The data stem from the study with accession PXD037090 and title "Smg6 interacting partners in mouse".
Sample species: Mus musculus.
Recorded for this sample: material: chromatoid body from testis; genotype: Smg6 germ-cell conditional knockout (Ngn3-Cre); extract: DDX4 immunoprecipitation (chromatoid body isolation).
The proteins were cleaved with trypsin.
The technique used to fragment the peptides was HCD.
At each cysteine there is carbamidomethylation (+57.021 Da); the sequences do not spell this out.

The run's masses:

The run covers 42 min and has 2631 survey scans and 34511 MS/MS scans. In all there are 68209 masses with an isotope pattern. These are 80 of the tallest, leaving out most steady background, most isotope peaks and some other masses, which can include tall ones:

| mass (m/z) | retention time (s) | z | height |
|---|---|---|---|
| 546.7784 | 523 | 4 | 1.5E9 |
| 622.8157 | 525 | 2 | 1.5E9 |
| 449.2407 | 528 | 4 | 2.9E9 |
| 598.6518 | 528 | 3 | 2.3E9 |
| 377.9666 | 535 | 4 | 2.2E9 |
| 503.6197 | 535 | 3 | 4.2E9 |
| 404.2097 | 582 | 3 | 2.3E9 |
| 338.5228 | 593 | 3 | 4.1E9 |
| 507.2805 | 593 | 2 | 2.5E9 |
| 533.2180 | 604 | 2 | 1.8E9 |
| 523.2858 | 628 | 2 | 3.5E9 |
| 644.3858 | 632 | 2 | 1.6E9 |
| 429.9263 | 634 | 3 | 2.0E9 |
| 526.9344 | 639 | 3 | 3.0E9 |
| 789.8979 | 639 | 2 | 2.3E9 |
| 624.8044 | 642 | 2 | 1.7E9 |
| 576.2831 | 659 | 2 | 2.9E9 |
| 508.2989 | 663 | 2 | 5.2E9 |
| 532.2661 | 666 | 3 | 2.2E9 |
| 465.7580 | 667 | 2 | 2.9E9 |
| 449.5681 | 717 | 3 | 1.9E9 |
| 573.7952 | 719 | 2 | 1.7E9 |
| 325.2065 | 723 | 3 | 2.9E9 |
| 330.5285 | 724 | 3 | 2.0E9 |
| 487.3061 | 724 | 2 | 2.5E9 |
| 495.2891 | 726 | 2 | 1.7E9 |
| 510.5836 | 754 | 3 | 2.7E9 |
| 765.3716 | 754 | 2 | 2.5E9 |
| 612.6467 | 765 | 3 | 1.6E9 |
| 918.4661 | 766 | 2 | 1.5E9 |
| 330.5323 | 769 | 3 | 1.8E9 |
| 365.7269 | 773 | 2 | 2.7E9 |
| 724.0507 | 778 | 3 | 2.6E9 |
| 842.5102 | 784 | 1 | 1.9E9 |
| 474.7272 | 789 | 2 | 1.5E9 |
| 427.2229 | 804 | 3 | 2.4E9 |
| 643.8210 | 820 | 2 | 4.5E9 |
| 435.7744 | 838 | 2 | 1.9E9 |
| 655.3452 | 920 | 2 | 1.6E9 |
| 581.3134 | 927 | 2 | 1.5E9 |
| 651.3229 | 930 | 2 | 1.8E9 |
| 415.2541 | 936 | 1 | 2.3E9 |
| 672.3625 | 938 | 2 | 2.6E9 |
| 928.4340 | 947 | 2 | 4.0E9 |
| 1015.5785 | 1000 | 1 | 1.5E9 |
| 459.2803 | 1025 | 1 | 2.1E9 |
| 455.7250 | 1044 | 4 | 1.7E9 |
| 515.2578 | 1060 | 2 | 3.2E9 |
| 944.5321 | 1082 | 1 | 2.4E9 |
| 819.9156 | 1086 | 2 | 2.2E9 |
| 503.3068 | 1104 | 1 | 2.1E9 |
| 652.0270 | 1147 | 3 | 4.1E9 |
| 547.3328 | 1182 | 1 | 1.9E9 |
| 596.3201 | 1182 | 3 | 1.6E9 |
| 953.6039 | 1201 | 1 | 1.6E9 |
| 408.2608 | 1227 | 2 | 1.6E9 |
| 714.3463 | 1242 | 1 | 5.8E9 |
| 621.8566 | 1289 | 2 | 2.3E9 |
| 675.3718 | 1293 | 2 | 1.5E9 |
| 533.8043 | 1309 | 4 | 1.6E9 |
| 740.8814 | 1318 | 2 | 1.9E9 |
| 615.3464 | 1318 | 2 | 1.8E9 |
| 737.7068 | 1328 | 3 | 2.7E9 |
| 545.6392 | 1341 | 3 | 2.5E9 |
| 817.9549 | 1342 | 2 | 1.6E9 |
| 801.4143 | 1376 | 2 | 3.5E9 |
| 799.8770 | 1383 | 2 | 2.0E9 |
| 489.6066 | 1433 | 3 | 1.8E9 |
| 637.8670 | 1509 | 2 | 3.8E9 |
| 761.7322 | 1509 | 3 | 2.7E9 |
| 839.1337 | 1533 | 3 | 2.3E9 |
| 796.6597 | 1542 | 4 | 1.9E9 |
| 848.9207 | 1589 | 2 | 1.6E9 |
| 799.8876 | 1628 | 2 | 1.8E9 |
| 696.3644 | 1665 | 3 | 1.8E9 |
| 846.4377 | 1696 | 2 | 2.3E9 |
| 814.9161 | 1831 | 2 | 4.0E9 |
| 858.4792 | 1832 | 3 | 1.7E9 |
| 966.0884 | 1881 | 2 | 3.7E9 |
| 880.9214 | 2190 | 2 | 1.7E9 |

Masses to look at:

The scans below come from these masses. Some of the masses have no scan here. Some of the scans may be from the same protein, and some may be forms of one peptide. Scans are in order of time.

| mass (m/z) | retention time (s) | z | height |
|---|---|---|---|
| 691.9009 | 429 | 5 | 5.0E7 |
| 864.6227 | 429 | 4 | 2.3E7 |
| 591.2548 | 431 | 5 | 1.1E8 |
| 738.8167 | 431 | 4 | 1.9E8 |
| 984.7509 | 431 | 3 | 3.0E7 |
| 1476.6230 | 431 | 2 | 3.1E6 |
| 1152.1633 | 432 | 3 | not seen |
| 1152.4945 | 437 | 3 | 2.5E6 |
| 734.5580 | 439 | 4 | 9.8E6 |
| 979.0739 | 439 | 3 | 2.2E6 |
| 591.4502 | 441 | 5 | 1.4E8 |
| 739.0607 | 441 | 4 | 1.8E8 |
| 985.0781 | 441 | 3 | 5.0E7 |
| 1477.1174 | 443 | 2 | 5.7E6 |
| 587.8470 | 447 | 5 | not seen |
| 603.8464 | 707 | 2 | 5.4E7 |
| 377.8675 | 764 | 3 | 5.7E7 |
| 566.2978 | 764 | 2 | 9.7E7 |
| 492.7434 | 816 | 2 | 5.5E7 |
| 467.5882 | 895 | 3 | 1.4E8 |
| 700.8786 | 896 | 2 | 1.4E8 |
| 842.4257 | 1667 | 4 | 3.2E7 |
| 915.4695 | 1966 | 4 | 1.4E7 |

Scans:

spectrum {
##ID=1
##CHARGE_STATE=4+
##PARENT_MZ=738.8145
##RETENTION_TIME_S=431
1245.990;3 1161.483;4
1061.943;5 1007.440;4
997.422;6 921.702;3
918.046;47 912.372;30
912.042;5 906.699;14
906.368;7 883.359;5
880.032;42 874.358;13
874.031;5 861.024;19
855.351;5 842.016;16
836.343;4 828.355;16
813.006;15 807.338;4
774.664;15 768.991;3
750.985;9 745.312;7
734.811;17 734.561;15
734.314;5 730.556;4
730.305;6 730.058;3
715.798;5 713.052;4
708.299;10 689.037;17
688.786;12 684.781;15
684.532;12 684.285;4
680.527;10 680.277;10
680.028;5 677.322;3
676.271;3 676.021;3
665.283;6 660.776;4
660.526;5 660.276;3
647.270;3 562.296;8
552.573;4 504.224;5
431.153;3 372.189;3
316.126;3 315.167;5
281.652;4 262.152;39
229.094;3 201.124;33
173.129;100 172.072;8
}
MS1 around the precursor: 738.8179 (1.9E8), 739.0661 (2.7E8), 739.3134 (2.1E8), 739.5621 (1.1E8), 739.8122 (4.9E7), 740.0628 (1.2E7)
What it could be:
1) SLNGGSDAQESNHPQHNGDSNEDGKDSR	99%
Protein: PC4 and SFRS1-interacting protein (Psip1, Q99JF8)
Explained peaks: 172.072 (internal NG) | 173.129 (a2+) | 201.124 (b2+) | 229.094 (internal NGG) | 262.152 (y2+) | 281.652 (y5++) | 315.167 (b3+) | 316.126 (internal NGGS) | 372.189 (b4+) | 504.224 (y9++) | 552.573 (y15+++) | 562.296 (y5+) | 647.270 (y12++) | 660.276 (y25++++) | 660.526 (y25++++ 13C) | 660.776 (y25++++ 13C2) | 665.283 (y18+++) | 677.322 (y6+) | 688.786 (y26++++) | 689.037 (y26++++ 13C) | 708.299 (y19+++) | 715.798 (y13++) | 734.314 (parent-H2O++++) | 734.561 (parent-NH3++++) | 734.811 (parent-NH3++++ 13C) | 750.985 (y20+++) | 774.664 (y21+++) | 813.006 (y22+++) | 828.355 (y15++) | 842.016 (y23+++) | 861.024 (y24+++) | 880.032 (y25+++) | 918.046 (y26+++) | 997.422 (y18++) | 1007.440 (y9+) | 1061.943 (y19++) | 1161.483 (y21++)

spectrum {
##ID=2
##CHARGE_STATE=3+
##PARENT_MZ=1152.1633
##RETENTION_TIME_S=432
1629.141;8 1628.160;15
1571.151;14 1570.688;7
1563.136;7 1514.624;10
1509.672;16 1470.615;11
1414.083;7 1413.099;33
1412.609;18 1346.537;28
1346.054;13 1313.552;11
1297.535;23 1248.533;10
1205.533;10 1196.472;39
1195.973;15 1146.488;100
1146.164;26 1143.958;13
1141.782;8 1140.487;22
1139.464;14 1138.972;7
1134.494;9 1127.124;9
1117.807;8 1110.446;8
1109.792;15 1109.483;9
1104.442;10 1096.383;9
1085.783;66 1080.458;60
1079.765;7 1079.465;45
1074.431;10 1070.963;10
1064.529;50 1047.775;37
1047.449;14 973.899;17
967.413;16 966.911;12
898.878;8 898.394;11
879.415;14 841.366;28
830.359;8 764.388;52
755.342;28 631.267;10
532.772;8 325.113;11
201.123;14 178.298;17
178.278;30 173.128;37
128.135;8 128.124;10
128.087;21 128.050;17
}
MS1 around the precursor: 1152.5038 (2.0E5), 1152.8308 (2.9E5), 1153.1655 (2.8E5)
Against scan 1, this peptide measures about 502.24 Da heavier. Recurring here: scan 1's b2+. Moved by the same mass, divided by the ion's charge: scan 1's y2+ to 764.388 (y7+ here), y5+ to 1064.529 (y10+ here), y5++ to 532.772 (y10++ here), y9+ to 1509.672 (y14+ here), y9++ to 755.342 (y14++ here).
What it could be:
1) SLNGGSDAQESNHPQHNGDSNEDGKDSREASSK	90%
Protein: PC4 and SFRS1-interacting protein (Psip1, Q99JF8)
Explained peaks: 173.128 (a2+) | 201.123 (b2+) | 532.772 (y10++) | 631.267 (b7+) | 755.342 (y14++) | 764.388 (y7+) | 830.359 (b9+) | 841.366 (y16++) | 879.415 (y8+) | 898.394 (y17++) | 966.911 (y18++) | 967.413 (y18++ 13C) | 1064.529 (y10+) | 1070.963 (y20-NH3++) | 1079.465 (y20++) | 1146.164 (parent-H2O+++) | 1146.488 (parent-NH3+++) | 1195.973 (b23++) | 1196.472 (b23++ 13C) | 1248.533 (y23++) | 1297.535 (b13+) | 1346.054 (b26++) | 1412.609 (y26++) | 1509.672 (y14+)

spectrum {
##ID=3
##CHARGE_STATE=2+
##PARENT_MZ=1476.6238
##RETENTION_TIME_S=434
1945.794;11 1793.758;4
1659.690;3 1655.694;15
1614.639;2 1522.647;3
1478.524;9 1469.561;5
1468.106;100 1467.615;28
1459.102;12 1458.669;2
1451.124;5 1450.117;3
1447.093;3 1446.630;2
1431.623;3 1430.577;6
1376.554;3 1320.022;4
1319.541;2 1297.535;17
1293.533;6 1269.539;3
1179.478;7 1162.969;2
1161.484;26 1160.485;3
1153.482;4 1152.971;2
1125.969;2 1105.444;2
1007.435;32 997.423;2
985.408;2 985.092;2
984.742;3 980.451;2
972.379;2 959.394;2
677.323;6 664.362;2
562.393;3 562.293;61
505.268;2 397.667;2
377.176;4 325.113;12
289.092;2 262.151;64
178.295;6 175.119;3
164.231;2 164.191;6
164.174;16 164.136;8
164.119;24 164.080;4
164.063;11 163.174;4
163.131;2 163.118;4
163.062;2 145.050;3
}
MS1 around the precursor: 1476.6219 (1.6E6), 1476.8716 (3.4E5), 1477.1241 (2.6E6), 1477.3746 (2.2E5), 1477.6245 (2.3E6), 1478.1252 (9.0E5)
Same neutral mass as scan 1, at another charge and at about the same time. The peaks in common include scan 1's y2+, y5+, y6+, y9+, y18++ and y21++.
What it could be:
1) SLNGGSDAQESNHPQHNGDSNEDGKDSR	99%
Protein: PC4 and SFRS1-interacting protein (Psip1, Q99JF8)
Explained peaks: 175.119 (y1+) | 262.151 (y2+) | 377.176 (y3+) | 505.268 (y4+) | 562.293 (y5+) | 677.323 (y6+) | 959.394 (b10+) | 997.423 (y18++) | 1007.435 (y9+) | 1105.444 (y10-NH3+) | 1125.969 (y20++) | 1152.971 (y21-NH3++) | 1153.482 (y21-NH3++ 13C) | 1160.485 (b12+) | 1161.484 (y21++) | 1179.478 (y11+) | 1269.539 (a13+) | 1293.533 (y12+) | 1297.535 (b13+) | 1319.541 (y25++) | 1376.554 (y26++) | 1430.577 (y13+) | 1467.615 (parent-H2O++) | 1468.106 (parent-NH3++) | 1522.647 (b15+) | 1655.694 (y15+) | 1659.690 (b16+) | 1945.794 (b19+)

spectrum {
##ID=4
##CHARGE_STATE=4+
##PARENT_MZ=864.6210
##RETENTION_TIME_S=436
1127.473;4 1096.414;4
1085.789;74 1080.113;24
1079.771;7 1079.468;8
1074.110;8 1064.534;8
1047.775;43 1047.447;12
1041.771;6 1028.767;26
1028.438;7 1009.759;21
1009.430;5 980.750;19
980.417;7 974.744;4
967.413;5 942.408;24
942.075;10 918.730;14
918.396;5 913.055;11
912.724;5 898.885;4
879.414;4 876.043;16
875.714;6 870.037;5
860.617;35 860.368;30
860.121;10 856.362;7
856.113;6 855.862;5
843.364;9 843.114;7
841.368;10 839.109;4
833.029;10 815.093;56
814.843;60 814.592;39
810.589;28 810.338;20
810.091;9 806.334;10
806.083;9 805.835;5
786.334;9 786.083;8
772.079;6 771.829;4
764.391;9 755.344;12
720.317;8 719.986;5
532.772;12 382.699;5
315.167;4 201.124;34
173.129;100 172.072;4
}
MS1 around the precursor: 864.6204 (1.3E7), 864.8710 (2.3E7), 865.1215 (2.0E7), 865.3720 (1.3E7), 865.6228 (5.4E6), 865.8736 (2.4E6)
Against scan 2, this peptide measures about 0.99 Da heavier. Shared peaks include that scan's b2+, y7+, y8+, y10+, y10++, y14++ and y16++. Moved by the same mass, divided by the ion's charge: scan 2's y17++ to 898.885, y18++ to 967.413.
What it could be:
1) SLNGGSDAQESNHPQHN[+0.9840]GDSNEDGKDSREASSK	90%
Protein: PC4 and SFRS1-interacting protein (Psip1, Q99JF8)
Explained peaks: 172.072 (internal NG) | 173.129 (a2+) | 201.124 (b2+) | 315.167 (b3+) | 382.699 (y7++) | 532.772 (y10++) | 720.317 (y20+++) | 755.344 (y14++) | 764.391 (y7+) | 786.083 (y30++++) | 786.334 (y30++++ 13C) | 814.592 (y31++++) | 814.843 (y31++++ 13C) | 815.093 (y31++++ 13C2) | 833.029 (y23+++) | 841.368 (y16++) | 860.121 (parent-H2O++++) | 860.368 (parent-NH3++++) | 860.617 (parent-NH3++++ 13C) | 876.043 (y24+++) | 879.414 (y8+) | 898.885 (y17++) | 918.730 (y25+++) | 942.408 (y26+++) | 967.413 (y18++) | 980.750 (y27+++) | 1009.759 (y28+++) | 1028.438 (b11-H2O+) | 1028.767 (y29+++) | 1047.775 (y30+++) | 1064.534 (y10+) | 1085.789 (y31+++)

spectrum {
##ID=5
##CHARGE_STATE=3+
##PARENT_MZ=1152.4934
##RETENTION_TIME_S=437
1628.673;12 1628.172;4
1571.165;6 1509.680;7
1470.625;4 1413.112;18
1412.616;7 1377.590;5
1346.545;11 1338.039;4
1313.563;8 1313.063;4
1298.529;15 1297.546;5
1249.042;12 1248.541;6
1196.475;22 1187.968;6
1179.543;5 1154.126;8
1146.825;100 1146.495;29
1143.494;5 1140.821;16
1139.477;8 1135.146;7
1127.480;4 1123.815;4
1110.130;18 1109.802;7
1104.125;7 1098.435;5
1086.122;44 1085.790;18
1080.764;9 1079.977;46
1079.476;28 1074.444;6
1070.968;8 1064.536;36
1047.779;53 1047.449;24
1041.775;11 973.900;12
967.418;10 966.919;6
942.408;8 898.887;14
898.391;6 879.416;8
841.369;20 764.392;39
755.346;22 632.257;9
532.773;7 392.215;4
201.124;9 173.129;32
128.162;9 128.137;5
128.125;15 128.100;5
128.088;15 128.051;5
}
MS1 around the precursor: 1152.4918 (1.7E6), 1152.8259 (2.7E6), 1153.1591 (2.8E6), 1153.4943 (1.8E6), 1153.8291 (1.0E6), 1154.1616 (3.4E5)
What it could be:
1) SLNGGSDAQESNHPQHN[+0.9840]GDSNEDGKDSREASSK	40%
2) SLNGGSDAQESN[+0.9840]HPQHNGDSNEDGKDSREASSK	20%
3) SLNGGSDAQ[+0.9840]ESNHPQHNGDSNEDGKDSREASSK	15%
4) SLNGGSDAQESNHPQ[+0.9840]HNGDSNEDGKDSREASSK	5%
The doubt is over which residue is modified.
Protein: PC4 and SFRS1-interacting protein (Psip1, Q99JF8), if the peptide is right
Explained peaks, taking the likeliest candidate: 173.129 (a2+) | 201.124 (b2+) | 392.215 (y4+) | 532.773 (y10++) | 755.346 (y14++) | 764.392 (y7+) | 841.369 (y16++) | 879.416 (y8+) | 898.887 (y17++) | 967.418 (y18++) | 973.900 (b19++) | 1047.779 (y30+++) | 1064.536 (y10+) | 1070.968 (y20-H2O++) | 1074.444 (b21++) | 1079.977 (y20++) | 1085.790 (y31+++) | 1086.122 (y31+++ 13C) | 1139.477 (y21-H2O++) | 1146.495 (parent-H2O+++) | 1146.825 (parent-NH3+++) | 1187.968 (b23-NH3++) | 1196.475 (b23++) | 1249.042 (y23++) | 1297.546 (b13+) | 1313.563 (y24++) | 1338.039 (b26-NH3++) | 1346.545 (b26++) | 1377.590 (y25++) | 1413.112 (y26++) | 1470.625 (y27++) | 1509.680 (y14+) | 1571.165 (y30++) | 1628.172 (y31++) | 1628.673 (y31++ 13C)

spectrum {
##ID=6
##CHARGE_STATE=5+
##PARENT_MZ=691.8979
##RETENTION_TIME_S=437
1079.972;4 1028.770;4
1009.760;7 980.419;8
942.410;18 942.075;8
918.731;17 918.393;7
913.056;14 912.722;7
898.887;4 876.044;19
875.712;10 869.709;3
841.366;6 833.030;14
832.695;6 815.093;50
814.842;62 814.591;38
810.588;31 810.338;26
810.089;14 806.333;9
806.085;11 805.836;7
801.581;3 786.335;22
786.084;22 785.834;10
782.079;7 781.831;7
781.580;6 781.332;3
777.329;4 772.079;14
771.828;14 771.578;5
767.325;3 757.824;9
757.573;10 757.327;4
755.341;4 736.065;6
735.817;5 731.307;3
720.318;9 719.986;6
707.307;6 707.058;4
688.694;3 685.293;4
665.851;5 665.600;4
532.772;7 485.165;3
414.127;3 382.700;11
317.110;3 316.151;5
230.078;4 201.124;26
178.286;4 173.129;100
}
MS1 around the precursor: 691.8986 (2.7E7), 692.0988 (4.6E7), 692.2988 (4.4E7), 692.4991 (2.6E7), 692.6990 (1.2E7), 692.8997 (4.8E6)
Same neutral mass as scan 4, in a different charge state and at about the same time. Recurring here: scan 4's y17++, y20+++, y23+++, y24+++, y25+++, y26+++, y28+++ and y29+++.
What it could be:
1) SLNGGSDAQESNHPQHN[+0.9840]GDSNEDGKDSREASSK	75%
2) SLN[+0.9840]GGSDAQESNHPQHNGDSNEDGKDSREASSK	15%
The doubt is over which residue is modified.
Protein: PC4 and SFRS1-interacting protein (Psip1, Q99JF8)
Explained peaks, taking the likeliest candidate: 173.129 (a2+) | 201.124 (b2+) | 317.110 (internal DSN) | 382.700 (y7++) | 532.772 (y10++) | 720.318 (y20+++) | 755.341 (y14++) | 833.030 (y23+++) | 841.366 (y16++) | 876.044 (y24+++) | 898.887 (y17++) | 918.731 (y25+++) | 942.410 (y26+++) | 1009.760 (y28+++) | 1028.770 (y29+++) | 1079.972 (y20++)

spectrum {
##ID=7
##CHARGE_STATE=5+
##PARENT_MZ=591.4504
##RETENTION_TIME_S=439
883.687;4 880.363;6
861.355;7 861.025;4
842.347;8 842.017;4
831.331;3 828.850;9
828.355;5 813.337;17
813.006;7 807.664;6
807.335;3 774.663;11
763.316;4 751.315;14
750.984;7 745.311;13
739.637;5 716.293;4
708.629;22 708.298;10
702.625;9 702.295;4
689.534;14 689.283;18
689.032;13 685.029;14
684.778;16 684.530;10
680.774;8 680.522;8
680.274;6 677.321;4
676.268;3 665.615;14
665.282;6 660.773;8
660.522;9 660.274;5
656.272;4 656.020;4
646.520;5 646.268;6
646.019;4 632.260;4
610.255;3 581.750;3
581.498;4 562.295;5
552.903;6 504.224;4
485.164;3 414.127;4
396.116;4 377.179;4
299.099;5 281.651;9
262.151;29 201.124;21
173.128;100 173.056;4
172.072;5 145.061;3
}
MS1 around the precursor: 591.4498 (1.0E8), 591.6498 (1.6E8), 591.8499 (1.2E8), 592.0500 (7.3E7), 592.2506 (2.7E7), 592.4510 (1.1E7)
Compared with scan 3, this peptide measures about 0.98 Da heavier. Recurring here: that scan's y2+, y3+, y5+ and y6+.
What it could be:
1) SLNGGSDAQESNHPQHN[+0.9840]GDSNEDGKDSR	65%
2) SLN[+0.9840]GGSDAQESNHPQHNGDSNEDGKDSR	20%
The doubt is over which residue is modified.
Protein: PC4 and SFRS1-interacting protein (Psip1, Q99JF8)
Explained peaks, taking the likeliest candidate: 145.061 (internal GS) | 172.072 (internal NG) | 173.056 (internal N[+0.9840]G) | 173.128 (a2+) | 201.124 (b2+) | 262.151 (y2+) | 281.651 (y5++) | 377.179 (y3+) | 504.224 (y9++) | 552.903 (y15+++) | 562.295 (y5+) | 665.615 (y18+++) | 677.321 (y6+) | 689.283 (b14-NH3++) | 708.629 (y19+++) | 716.293 (y13++) | 751.315 (y20+++) | 813.337 (y22+++) | 828.850 (y15++) | 842.347 (y23+++) | 861.355 (y24+++) | 880.363 (y25+++)

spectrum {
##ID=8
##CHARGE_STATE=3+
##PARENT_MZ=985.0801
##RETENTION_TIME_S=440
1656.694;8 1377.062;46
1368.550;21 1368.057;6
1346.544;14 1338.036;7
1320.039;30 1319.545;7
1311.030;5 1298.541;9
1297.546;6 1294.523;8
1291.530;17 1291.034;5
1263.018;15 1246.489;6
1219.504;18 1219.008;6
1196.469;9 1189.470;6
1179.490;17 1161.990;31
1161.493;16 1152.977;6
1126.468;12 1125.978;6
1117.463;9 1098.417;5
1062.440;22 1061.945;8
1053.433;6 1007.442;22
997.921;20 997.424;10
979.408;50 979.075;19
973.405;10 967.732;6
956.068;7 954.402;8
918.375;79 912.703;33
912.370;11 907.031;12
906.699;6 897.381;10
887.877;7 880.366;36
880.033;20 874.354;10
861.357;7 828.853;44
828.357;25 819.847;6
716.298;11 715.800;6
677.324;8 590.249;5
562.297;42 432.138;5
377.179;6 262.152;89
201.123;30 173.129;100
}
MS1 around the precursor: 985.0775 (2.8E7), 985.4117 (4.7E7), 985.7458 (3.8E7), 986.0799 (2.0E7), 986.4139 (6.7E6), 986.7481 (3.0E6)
Relative to scan 3, the neutral mass is about 0.99 Da heavier. Recurring here: that scan's b13+, y2+, y3+, y5+, y6+, y9+ and y11+. Shifted by that mass, divided by the ion's charge: that scan's y12+ to 1294.523, y15+ to 1656.694, y18++ to 997.921, y20++ to 1126.468, y21++ to 1161.990.
What it could be:
1) SLNGGSDAQESNHPQHN[+0.9840]GDSNEDGKDSR	98%
Protein: PC4 and SFRS1-interacting protein (Psip1, Q99JF8)
Explained peaks: 173.129 (a2+) | 201.123 (b2+) | 262.152 (y2+) | 377.179 (y3+) | 562.297 (y5+) | 590.249 (y11++) | 677.324 (y6+) | 716.298 (y13++) | 819.847 (y15-H2O++) | 828.853 (y15++) | 880.366 (y25+++) | 887.877 (b17++) | 897.381 (y16++) | 918.375 (y26+++) | 954.402 (y17++) | 956.068 (y27+++) | 979.075 (parent-H2O+++) | 979.408 (parent-NH3+++) | 997.921 (y18++) | 1007.442 (y9+) | 1053.433 (y19-H2O++) | 1062.440 (y19++) | 1117.463 (y20-H2O++) | 1126.468 (y20++) | 1152.977 (y21-H2O++) | 1161.493 (y11-H2O+) | 1161.990 (y21++) | 1179.490 (y11+) | 1196.469 (b23++) | 1219.504 (y22++) | 1263.018 (y23++) | 1291.530 (y24++) | 1294.523 (y12+) | 1297.546 (b13+) | 1298.541 (b13+ 13C) | 1311.030 (y25-H2O++) | 1320.039 (y25++) | 1338.036 (b26-NH3++) | 1346.544 (b26++) | 1368.057 (y26-H2O++) | 1368.550 (y26-NH3++) | 1377.062 (y26++) | 1656.694 (y15+)

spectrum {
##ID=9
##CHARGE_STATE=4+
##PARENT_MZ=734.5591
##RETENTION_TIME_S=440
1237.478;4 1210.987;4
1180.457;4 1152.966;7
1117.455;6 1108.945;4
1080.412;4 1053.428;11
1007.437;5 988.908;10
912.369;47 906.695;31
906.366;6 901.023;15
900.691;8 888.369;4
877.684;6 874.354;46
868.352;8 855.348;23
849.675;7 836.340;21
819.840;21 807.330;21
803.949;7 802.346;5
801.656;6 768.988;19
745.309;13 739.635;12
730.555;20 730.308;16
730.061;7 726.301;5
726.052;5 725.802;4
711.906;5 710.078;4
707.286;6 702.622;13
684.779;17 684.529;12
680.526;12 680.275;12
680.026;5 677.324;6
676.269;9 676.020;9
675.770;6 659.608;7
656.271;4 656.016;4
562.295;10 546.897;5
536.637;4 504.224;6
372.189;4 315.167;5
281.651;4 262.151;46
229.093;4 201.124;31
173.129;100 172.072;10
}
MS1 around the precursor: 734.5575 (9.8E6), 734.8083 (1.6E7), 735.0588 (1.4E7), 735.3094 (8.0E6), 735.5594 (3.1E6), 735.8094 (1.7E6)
Relative to scan 1, this peptide measures about 17.02 Da lighter. Recurring here: that scan's b3+, b4+, y2+, y5+, y5++, y6+, y9+ and y9++. Shifted by that mass, divided by the ion's charge: scan 1's y13++ to 707.286, y15++ to 819.840, y15+++ to 546.897, y18++ to 988.908, y18+++ to 659.608.
What it could be:
1) SLNGGSDAQESNHPQHN[-17.0265]GDSNEDGKDSR	65%
Protein: PC4 and SFRS1-interacting protein (Psip1, Q99JF8), if the peptide is right
Explained peaks: 172.072 (internal NG) | 173.129 (a2+) | 201.124 (b2+) | 229.093 (internal NGG) | 262.151 (y2+) | 281.651 (y5++) | 315.167 (b3+) | 372.189 (b4+) | 504.224 (y9++) | 546.897 (y15+++) | 562.295 (y5+) | 656.016 (y25++++) | 656.271 (y25++++ 13C) | 659.608 (y18+++) | 677.324 (y6+) | 684.529 (y26++++) | 684.779 (y26++++ 13C) | 702.622 (y19+++) | 707.286 (y13++) | 730.061 (parent-H2O++++) | 730.308 (parent-NH3++++) | 730.555 (parent-NH3++++ 13C) | 745.309 (y20+++) | 768.988 (y21+++) | 807.330 (y22+++) | 819.840 (y15++) | 836.340 (y23+++) | 855.348 (y24+++) | 874.354 (y25+++) | 888.369 (y16++) | 912.369 (y26+++) | 988.908 (y18++) | 1007.437 (y9+) | 1053.428 (y19++) | 1108.945 (y20-NH3++) | 1117.455 (y20++)

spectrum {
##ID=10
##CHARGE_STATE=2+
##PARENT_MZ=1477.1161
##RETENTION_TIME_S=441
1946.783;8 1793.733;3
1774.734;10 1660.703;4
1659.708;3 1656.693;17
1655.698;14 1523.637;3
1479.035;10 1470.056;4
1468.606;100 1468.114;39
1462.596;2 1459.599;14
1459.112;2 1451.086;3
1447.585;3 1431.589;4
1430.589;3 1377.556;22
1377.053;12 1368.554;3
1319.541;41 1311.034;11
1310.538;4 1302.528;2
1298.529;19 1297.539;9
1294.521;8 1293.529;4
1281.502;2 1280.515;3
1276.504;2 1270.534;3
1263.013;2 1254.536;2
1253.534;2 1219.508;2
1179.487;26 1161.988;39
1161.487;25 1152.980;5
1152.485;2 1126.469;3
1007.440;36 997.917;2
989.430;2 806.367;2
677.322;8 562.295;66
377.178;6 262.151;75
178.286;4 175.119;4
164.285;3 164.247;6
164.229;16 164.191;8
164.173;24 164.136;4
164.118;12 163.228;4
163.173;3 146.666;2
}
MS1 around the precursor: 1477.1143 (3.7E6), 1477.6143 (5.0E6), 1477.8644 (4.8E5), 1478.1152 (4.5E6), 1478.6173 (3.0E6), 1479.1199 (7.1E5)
What it could be:
1) SLNGGSDAQESN[+0.9840]HPQHNGDSNEDGKDSR	35%
2) SLNGGSDAQESNHPQ[+0.9840]HNGDSNEDGKDSR	30%
3) SLNGGSDAQESNHPQHN[+0.9840]GDSNEDGKDSR	10%
4) SLNGGSDAQ[+0.9840]ESNHPQHNGDSNEDGKDSR	10%
The doubt is over which residue is modified.
Protein: PC4 and SFRS1-interacting protein (Psip1, Q99JF8)
Explained peaks, taking the likeliest candidate: 175.119 (y1+) | 262.151 (y2+) | 377.178 (y3+) | 562.295 (y5+) | 677.322 (y6+) | 806.367 (y7+) | 989.430 (y9-H2O+) | 997.917 (y18++) | 1007.440 (y9+) | 1126.469 (y20++) | 1152.980 (y21-H2O++) | 1161.988 (y21++) | 1179.487 (y11+) | 1219.508 (y22++) | 1263.013 (y23++) | 1270.534 (a13+) | 1276.504 (y12-NH3+) | 1280.515 (b13-H2O+) | 1281.502 (b13-NH3+) | 1293.529 (y12+) | 1298.529 (b13+) | 1311.034 (y25-H2O++) | 1368.554 (y26-NH3++) | 1377.053 (y26++) | 1377.556 (b14-H2O+) | 1430.589 (y13+) | 1431.589 (y13+ 13C) | 1468.114 (parent-H2O++) | 1468.606 (parent-NH3++) | 1523.637 (b15+) | 1655.698 (y15+) | 1656.693 (y15+ 13C) | 1660.703 (b16+) | 1774.734 (b17+) | 1946.783 (b19+)

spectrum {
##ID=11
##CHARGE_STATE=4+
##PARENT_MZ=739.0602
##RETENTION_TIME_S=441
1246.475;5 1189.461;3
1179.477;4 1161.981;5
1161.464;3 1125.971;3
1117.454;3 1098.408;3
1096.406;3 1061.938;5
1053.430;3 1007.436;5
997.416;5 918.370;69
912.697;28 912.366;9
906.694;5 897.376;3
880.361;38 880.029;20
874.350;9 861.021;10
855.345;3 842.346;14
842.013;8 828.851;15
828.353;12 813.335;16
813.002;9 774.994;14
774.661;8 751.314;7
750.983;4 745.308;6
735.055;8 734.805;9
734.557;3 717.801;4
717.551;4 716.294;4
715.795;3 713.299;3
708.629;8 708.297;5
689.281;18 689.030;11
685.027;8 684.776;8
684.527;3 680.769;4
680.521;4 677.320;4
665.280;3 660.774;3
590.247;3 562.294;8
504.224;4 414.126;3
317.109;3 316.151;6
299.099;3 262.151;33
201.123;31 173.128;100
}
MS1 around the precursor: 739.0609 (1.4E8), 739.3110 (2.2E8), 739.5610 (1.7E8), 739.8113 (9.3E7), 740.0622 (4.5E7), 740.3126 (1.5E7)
The same neutral mass as scan 8, in a different charge state and at about the same time. A modification may sit on another residue here, which would move the fragments between the two sites. Recurring here: scan 8's b2+, y2+, y5+, y6+, y9+, y11+, y11++ and y26+++.
What it could be:
1) SLN[+0.9840]GGSDAQESNHPQHNGDSNEDGKDSR	95%
Protein: PC4 and SFRS1-interacting protein (Psip1, Q99JF8)
Explained peaks: 173.128 (a2+) | 201.123 (b2+) | 262.151 (y2+) | 299.099 (internal DSN-H2O) | 316.151 (b3+) | 317.109 (internal DSN) | 504.224 (y9++) | 562.294 (y5+) | 590.247 (y11++) | 665.280 (y18+++) | 677.320 (y6+) | 689.030 (y26++++) | 689.281 (b14-H2O++) | 708.297 (y19+++) | 708.629 (y19+++ 13C) | 715.795 (y13++) | 716.294 (y13++ 13C) | 734.557 (parent-H2O++++) | 734.805 (parent-NH3++++) | 735.055 (parent-NH3++++ 13C) | 750.983 (y20+++) | 751.314 (y20+++ 13C) | 774.661 (y21+++) | 774.994 (y21+++ 13C) | 813.002 (y22+++) | 813.335 (b9-H2O+) | 828.353 (y15++) | 828.851 (y15++ 13C) | 842.013 (y23+++) | 842.346 (y23+++ 13C) | 861.021 (y24+++) | 880.029 (y25+++) | 880.361 (y25+++ 13C) | 918.370 (y26+++) | 997.416 (y18++) | 1007.436 (y9+) | 1053.430 (y19-NH3++) | 1061.938 (y19++) | 1117.454 (y20-NH3++) | 1125.971 (y20++) | 1161.464 (b12+) | 1179.477 (y11+)

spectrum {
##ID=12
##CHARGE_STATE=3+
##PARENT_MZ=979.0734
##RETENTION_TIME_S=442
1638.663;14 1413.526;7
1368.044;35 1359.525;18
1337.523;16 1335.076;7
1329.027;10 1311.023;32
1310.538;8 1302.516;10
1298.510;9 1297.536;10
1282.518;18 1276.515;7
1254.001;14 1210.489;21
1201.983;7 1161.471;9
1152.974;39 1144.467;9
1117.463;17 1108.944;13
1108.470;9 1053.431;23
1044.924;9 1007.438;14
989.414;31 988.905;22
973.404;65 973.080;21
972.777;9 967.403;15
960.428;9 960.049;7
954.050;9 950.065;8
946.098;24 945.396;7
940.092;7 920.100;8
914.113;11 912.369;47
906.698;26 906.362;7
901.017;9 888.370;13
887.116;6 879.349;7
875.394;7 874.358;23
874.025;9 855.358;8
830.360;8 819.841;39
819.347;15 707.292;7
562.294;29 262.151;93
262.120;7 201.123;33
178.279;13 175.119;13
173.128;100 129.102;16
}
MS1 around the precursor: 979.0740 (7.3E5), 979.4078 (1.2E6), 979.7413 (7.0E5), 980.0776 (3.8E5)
Against scan 1, this peptide measures about 17.03 Da lighter. Recurring here: that scan's b2+, y2+, y5+ and y9+. Shifted by that mass, divided by the ion's charge: scan 1's y13++ to 707.292, y15++ to 819.841, y18++ to 988.905, y19++ to 1053.431, y21++ to 1152.974.
What it could be:
1) SLNGGSDAQESNHPQHN[-17.0265]GDSNEDGKDSR	65%
2) SLNGGSDAQESNHPQHNGDSN[-17.0265]EDGKDSR	5%
The doubt is over which residue is modified.
Protein: PC4 and SFRS1-interacting protein (Psip1, Q99JF8), if the peptide is right
Explained peaks, taking the likeliest candidate: 173.128 (a2+) | 175.119 (y1+) | 201.123 (b2+) | 262.151 (y2+) | 562.294 (y5+) | 707.292 (y13++) | 819.841 (y15++) | 830.360 (b9+) | 874.358 (y25+++) | 888.370 (y16++) | 912.369 (y26+++) | 945.396 (y17++) | 950.065 (y27+++) | 973.080 (parent-H2O+++) | 973.404 (parent-NH3+++) | 988.905 (y18++) | 989.414 (y9-H2O+) | 1007.438 (y9+) | 1044.924 (y19-NH3++) | 1053.431 (y19++) | 1108.944 (y20-NH3++) | 1117.463 (y20++) | 1144.467 (y21-NH3++) | 1152.974 (y21++) | 1161.471 (y11-H2O+) | 1201.983 (y22-NH3++) | 1210.489 (y22++) | 1254.001 (y23++) | 1276.515 (y12+) | 1282.518 (y24++) | 1297.536 (b13+) | 1302.516 (y25-NH3++) | 1311.023 (y25++) | 1329.027 (b26-NH3++) | 1337.523 (b26++) | 1359.525 (y26-NH3++) | 1368.044 (y26++) | 1638.663 (y15+)

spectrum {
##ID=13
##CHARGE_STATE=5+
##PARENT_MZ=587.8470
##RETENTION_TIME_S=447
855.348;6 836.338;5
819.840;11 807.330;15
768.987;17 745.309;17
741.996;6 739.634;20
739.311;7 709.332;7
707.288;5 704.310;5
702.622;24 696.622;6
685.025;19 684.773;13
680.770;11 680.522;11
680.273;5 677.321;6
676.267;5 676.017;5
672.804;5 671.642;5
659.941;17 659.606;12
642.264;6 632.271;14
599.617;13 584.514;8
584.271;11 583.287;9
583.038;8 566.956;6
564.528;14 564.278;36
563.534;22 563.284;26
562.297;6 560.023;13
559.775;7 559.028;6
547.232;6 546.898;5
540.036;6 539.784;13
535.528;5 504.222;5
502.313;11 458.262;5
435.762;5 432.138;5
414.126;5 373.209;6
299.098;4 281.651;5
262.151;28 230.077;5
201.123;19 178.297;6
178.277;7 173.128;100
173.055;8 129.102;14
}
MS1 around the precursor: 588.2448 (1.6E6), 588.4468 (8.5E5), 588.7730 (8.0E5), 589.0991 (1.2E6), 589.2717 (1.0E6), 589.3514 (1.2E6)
Relative to scan 1, the neutral mass is about 17.03 Da lighter. The peaks in common include that scan's b2+, y2+, y5+, y5++, y6+ and y9++. Shifted by that mass, divided by the ion's charge: scan 1's y13++ to 707.288, y15++ to 819.840, y15+++ to 546.898, y18+++ to 659.606, y19+++ to 702.622.
What it could be:
1) SLNGGSDAQESNHPQHN[-17.0265]GDSNEDGKDSR	55%
2) SLNGGSDAQESNHPQHNGDSN[-17.0265]EDGKDSR	5%
3) SLNGGSDAQESNHPQ[-17.0265]HNGDSNEDGKDSR	5%
The doubt is over which residue is modified.
Protein: PC4 and SFRS1-interacting protein (Psip1, Q99JF8), if the peptide is right
Explained peaks, taking the likeliest candidate: 173.128 (a2+) | 201.123 (b2+) | 262.151 (y2+) | 281.651 (y5++) | 504.222 (y9++) | 546.898 (y15+++) | 547.232 (y15+++ 13C) | 562.297 (y5+) | 659.606 (y18+++) | 659.941 (y18+++ 13C) | 677.321 (y6+) | 702.622 (y19+++) | 707.288 (y13++) | 745.309 (y20+++) | 768.987 (y21+++) | 807.330 (y22+++) | 819.840 (y15++) | 836.338 (y23+++) | 855.348 (y24+++)

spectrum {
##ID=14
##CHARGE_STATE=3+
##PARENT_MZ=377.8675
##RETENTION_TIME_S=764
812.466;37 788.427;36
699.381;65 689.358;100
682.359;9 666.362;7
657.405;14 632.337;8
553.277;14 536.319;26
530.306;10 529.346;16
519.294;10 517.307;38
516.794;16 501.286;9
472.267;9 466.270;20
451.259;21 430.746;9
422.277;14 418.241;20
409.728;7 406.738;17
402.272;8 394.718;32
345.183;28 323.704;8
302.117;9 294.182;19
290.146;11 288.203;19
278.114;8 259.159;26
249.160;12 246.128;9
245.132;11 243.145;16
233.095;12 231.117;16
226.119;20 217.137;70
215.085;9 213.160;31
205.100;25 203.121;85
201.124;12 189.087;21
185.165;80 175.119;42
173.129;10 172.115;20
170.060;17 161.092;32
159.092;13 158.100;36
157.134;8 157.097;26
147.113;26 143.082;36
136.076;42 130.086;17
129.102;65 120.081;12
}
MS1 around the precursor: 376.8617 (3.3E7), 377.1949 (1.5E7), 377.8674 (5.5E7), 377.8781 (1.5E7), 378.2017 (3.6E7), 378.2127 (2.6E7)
What it could be:
1) STMLYNKFK	99%
Protein: PC4 and SFRS1-interacting protein (Psip1, Q99JF8)
Explained peaks: 120.081 (immonium F) | 129.102 (y1-H2O+) | 130.086 (y1-NH3+) | 136.076 (immonium Y) | 147.113 (y1+) | 161.092 (a2+) | 189.087 (b2+) | 294.182 (y2+) | 302.117 (b3-H2O+) | 406.738 (y6++) | 422.277 (y3+) | 519.294 (y4-NH3+) | 536.319 (y4+) | 553.277 (internal YNKF) | 682.359 (y5-NH3+) | 699.381 (y5+) | 812.466 (y6+)
Likely interfering peptide: MVLVGDVKDR, charge 3, m/z 377.88; its peaks: 175.119 (y1+) | 231.117 (b2+) | 290.146 (y2+) | 418.241 (y3+) | 517.307 (y4+) | 632.337 (y5+) | 689.358 (y6+) | 788.427 (y7+)

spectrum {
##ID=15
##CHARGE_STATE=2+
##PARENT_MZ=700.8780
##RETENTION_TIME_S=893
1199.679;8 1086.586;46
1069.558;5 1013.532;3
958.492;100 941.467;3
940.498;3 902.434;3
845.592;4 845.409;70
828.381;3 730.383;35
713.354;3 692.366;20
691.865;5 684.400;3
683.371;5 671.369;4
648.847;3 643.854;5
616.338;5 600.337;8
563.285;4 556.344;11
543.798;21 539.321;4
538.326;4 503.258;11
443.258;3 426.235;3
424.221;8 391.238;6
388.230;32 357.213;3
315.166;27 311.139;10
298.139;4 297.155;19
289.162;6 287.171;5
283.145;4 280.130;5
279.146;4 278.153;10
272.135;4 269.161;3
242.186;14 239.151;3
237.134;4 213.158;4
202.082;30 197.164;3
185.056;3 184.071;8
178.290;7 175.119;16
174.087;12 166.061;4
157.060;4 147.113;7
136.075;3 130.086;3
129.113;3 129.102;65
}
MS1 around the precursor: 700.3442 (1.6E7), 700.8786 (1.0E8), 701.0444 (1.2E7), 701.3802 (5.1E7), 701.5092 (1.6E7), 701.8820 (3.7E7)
What it could be:
1) NSLKIDNLDVNR	99%
Protein: PC4 and SFRS1-interacting protein (Psip1, Q99JF8)
Explained peaks: 129.113 (immonium R) | 174.087 (a2+) | 175.119 (y1+) | 184.071 (b2-H2O+) | 185.056 (b2-NH3+) | 202.082 (b2+) | 242.186 (internal LK) | 272.135 (y2-NH3+) | 287.171 (a3+) | 289.162 (y2+) | 297.155 (b3-H2O+) | 298.139 (b3-NH3+) | 315.166 (b3+) | 357.213 (internal KID) | 388.230 (y3+) | 426.235 (b4-NH3+) | 443.258 (b4+) | 503.258 (y4+) | 538.326 (b5-H2O+) | 539.321 (b5-NH3+) | 543.798 (y9++) | 556.344 (b5+) | 600.337 (y10++) | 616.338 (y5+) | 643.854 (y11++) | 671.369 (b6+) | 691.865 (parent-H2O++) | 692.366 (parent-NH3++) | 713.354 (y6-NH3+) | 730.383 (y6+) | 828.381 (y7-NH3+) | 845.409 (y7+) | 941.467 (y8-NH3+) | 958.492 (y8+) | 1013.532 (b9+) | 1069.558 (y9-NH3+) | 1086.586 (y9+) | 1199.679 (y10+)

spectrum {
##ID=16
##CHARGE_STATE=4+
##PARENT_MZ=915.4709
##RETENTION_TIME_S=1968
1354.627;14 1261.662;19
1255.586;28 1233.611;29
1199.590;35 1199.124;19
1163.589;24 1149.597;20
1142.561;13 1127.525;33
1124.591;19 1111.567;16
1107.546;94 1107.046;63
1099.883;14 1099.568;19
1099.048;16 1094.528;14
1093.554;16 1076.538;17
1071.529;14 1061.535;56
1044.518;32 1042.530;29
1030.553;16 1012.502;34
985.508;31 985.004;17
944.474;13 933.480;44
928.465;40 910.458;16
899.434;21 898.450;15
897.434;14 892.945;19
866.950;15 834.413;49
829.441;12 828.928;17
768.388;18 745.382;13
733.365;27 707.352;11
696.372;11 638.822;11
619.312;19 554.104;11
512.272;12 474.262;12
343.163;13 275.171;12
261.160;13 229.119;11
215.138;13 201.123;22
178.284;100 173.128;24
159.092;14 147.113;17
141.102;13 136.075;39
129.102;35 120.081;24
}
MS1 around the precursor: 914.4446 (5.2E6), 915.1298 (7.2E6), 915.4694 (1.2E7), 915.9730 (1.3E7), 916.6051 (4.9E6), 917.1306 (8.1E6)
What it could be:
1) NSLKIDNLDVNRCIEALDELASLQVTMQQAQK via the M+1 peak	90%
Protein: PC4 and SFRS1-interacting protein (Psip1, Q99JF8)
Explained peaks: 129.102 (y1-H2O+) | 147.113 (y1+) | 229.119 (y4-NH3++) | 275.171 (y2+) | 343.163 (internal IDN) | 474.262 (y4+) | 619.312 (b16+++) | 733.365 (y6+) | 768.388 (b7-NH3+) | 834.413 (y7+) | 892.945 (b15++) | 928.465 (b16++) | 933.480 (y8+) | 985.004 (b17++) | 985.508 (b17++ 13C) | 1042.530 (b18++) | 1044.518 (y9-NH3+) | 1061.535 (y9+) | 1107.046 (b19++) | 1107.546 (b19++ 13C) | 1163.589 (b20++) | 1199.124 (b21++) | 1233.611 (b22-H2O++) | 1261.662 (y11+)

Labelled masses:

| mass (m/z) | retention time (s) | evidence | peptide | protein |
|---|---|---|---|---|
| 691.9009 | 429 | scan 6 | SLNGGSDAQESNHPQHN[+0.9840]GDSNEDGKDSREASSK (site uncertain) | Psip1 |
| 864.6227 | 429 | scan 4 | SLNGGSDAQESNHPQHN[+0.9840]GDSNEDGKDSREASSK | Psip1 |
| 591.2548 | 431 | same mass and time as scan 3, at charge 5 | SLNGGSDAQESNHPQHNGDSNEDGKDSR | Psip1 |
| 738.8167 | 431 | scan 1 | SLNGGSDAQESNHPQHNGDSNEDGKDSR | Psip1 |
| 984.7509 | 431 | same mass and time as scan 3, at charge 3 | SLNGGSDAQESNHPQHNGDSNEDGKDSR | Psip1 |
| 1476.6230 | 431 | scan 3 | SLNGGSDAQESNHPQHNGDSNEDGKDSR | Psip1 |
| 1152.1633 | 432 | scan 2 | SLNGGSDAQESNHPQHNGDSNEDGKDSREASSK | Psip1 |
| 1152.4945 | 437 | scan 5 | SLNGGSDAQESNHPQHN[+0.9840]GDSNEDGKDSREASSK (only a guess) | Psip1, if the peptide is right |
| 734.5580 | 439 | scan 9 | SLNGGSDAQESNHPQHN[-17.0265]GDSNEDGKDSR (uncertain) | Psip1, if the peptide is right |
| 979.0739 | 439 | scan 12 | SLNGGSDAQESNHPQHN[-17.0265]GDSNEDGKDSR (uncertain) | Psip1, if the peptide is right |
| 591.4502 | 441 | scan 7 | SLNGGSDAQESNHPQHN[+0.9840]GDSNEDGKDSR (site uncertain) | Psip1 |
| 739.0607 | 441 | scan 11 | SLN[+0.9840]GGSDAQESNHPQHNGDSNEDGKDSR | Psip1 |
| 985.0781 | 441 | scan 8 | SLNGGSDAQESNHPQHN[+0.9840]GDSNEDGKDSR | Psip1 |
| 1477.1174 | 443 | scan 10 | SLNGGSDAQESN[+0.9840]HPQHNGDSNEDGKDSR (site uncertain) | Psip1 |
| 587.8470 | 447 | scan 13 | SLNGGSDAQESNHPQHN[-17.0265]GDSNEDGKDSR (uncertain) | Psip1, if the peptide is right |
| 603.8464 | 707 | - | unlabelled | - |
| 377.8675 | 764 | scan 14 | STMLYNKFK | Psip1 |
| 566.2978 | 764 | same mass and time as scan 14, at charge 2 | STMLYNKFK | Psip1 |
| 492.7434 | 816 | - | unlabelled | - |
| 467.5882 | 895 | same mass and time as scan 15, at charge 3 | NSLKIDNLDVNR | Psip1 |
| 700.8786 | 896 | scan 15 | NSLKIDNLDVNR | Psip1 |
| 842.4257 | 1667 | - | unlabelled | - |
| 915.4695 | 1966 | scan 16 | NSLKIDNLDVNRCIEALDELASLQVTMQQAQK via the M+1 peak | Psip1 |

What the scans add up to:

- Scans 1, 2, 3, 4, 6, 7, 8, 10, 11, 14, 15 and 16: 5 peptides of PC4 and SFRS1-interacting protein (Psip1, Q99JF8). These scans cover residues 359-390, 414-422 and 475-507 of its 528 residues. Scans 5, 9, 12 and 13 may belong here too.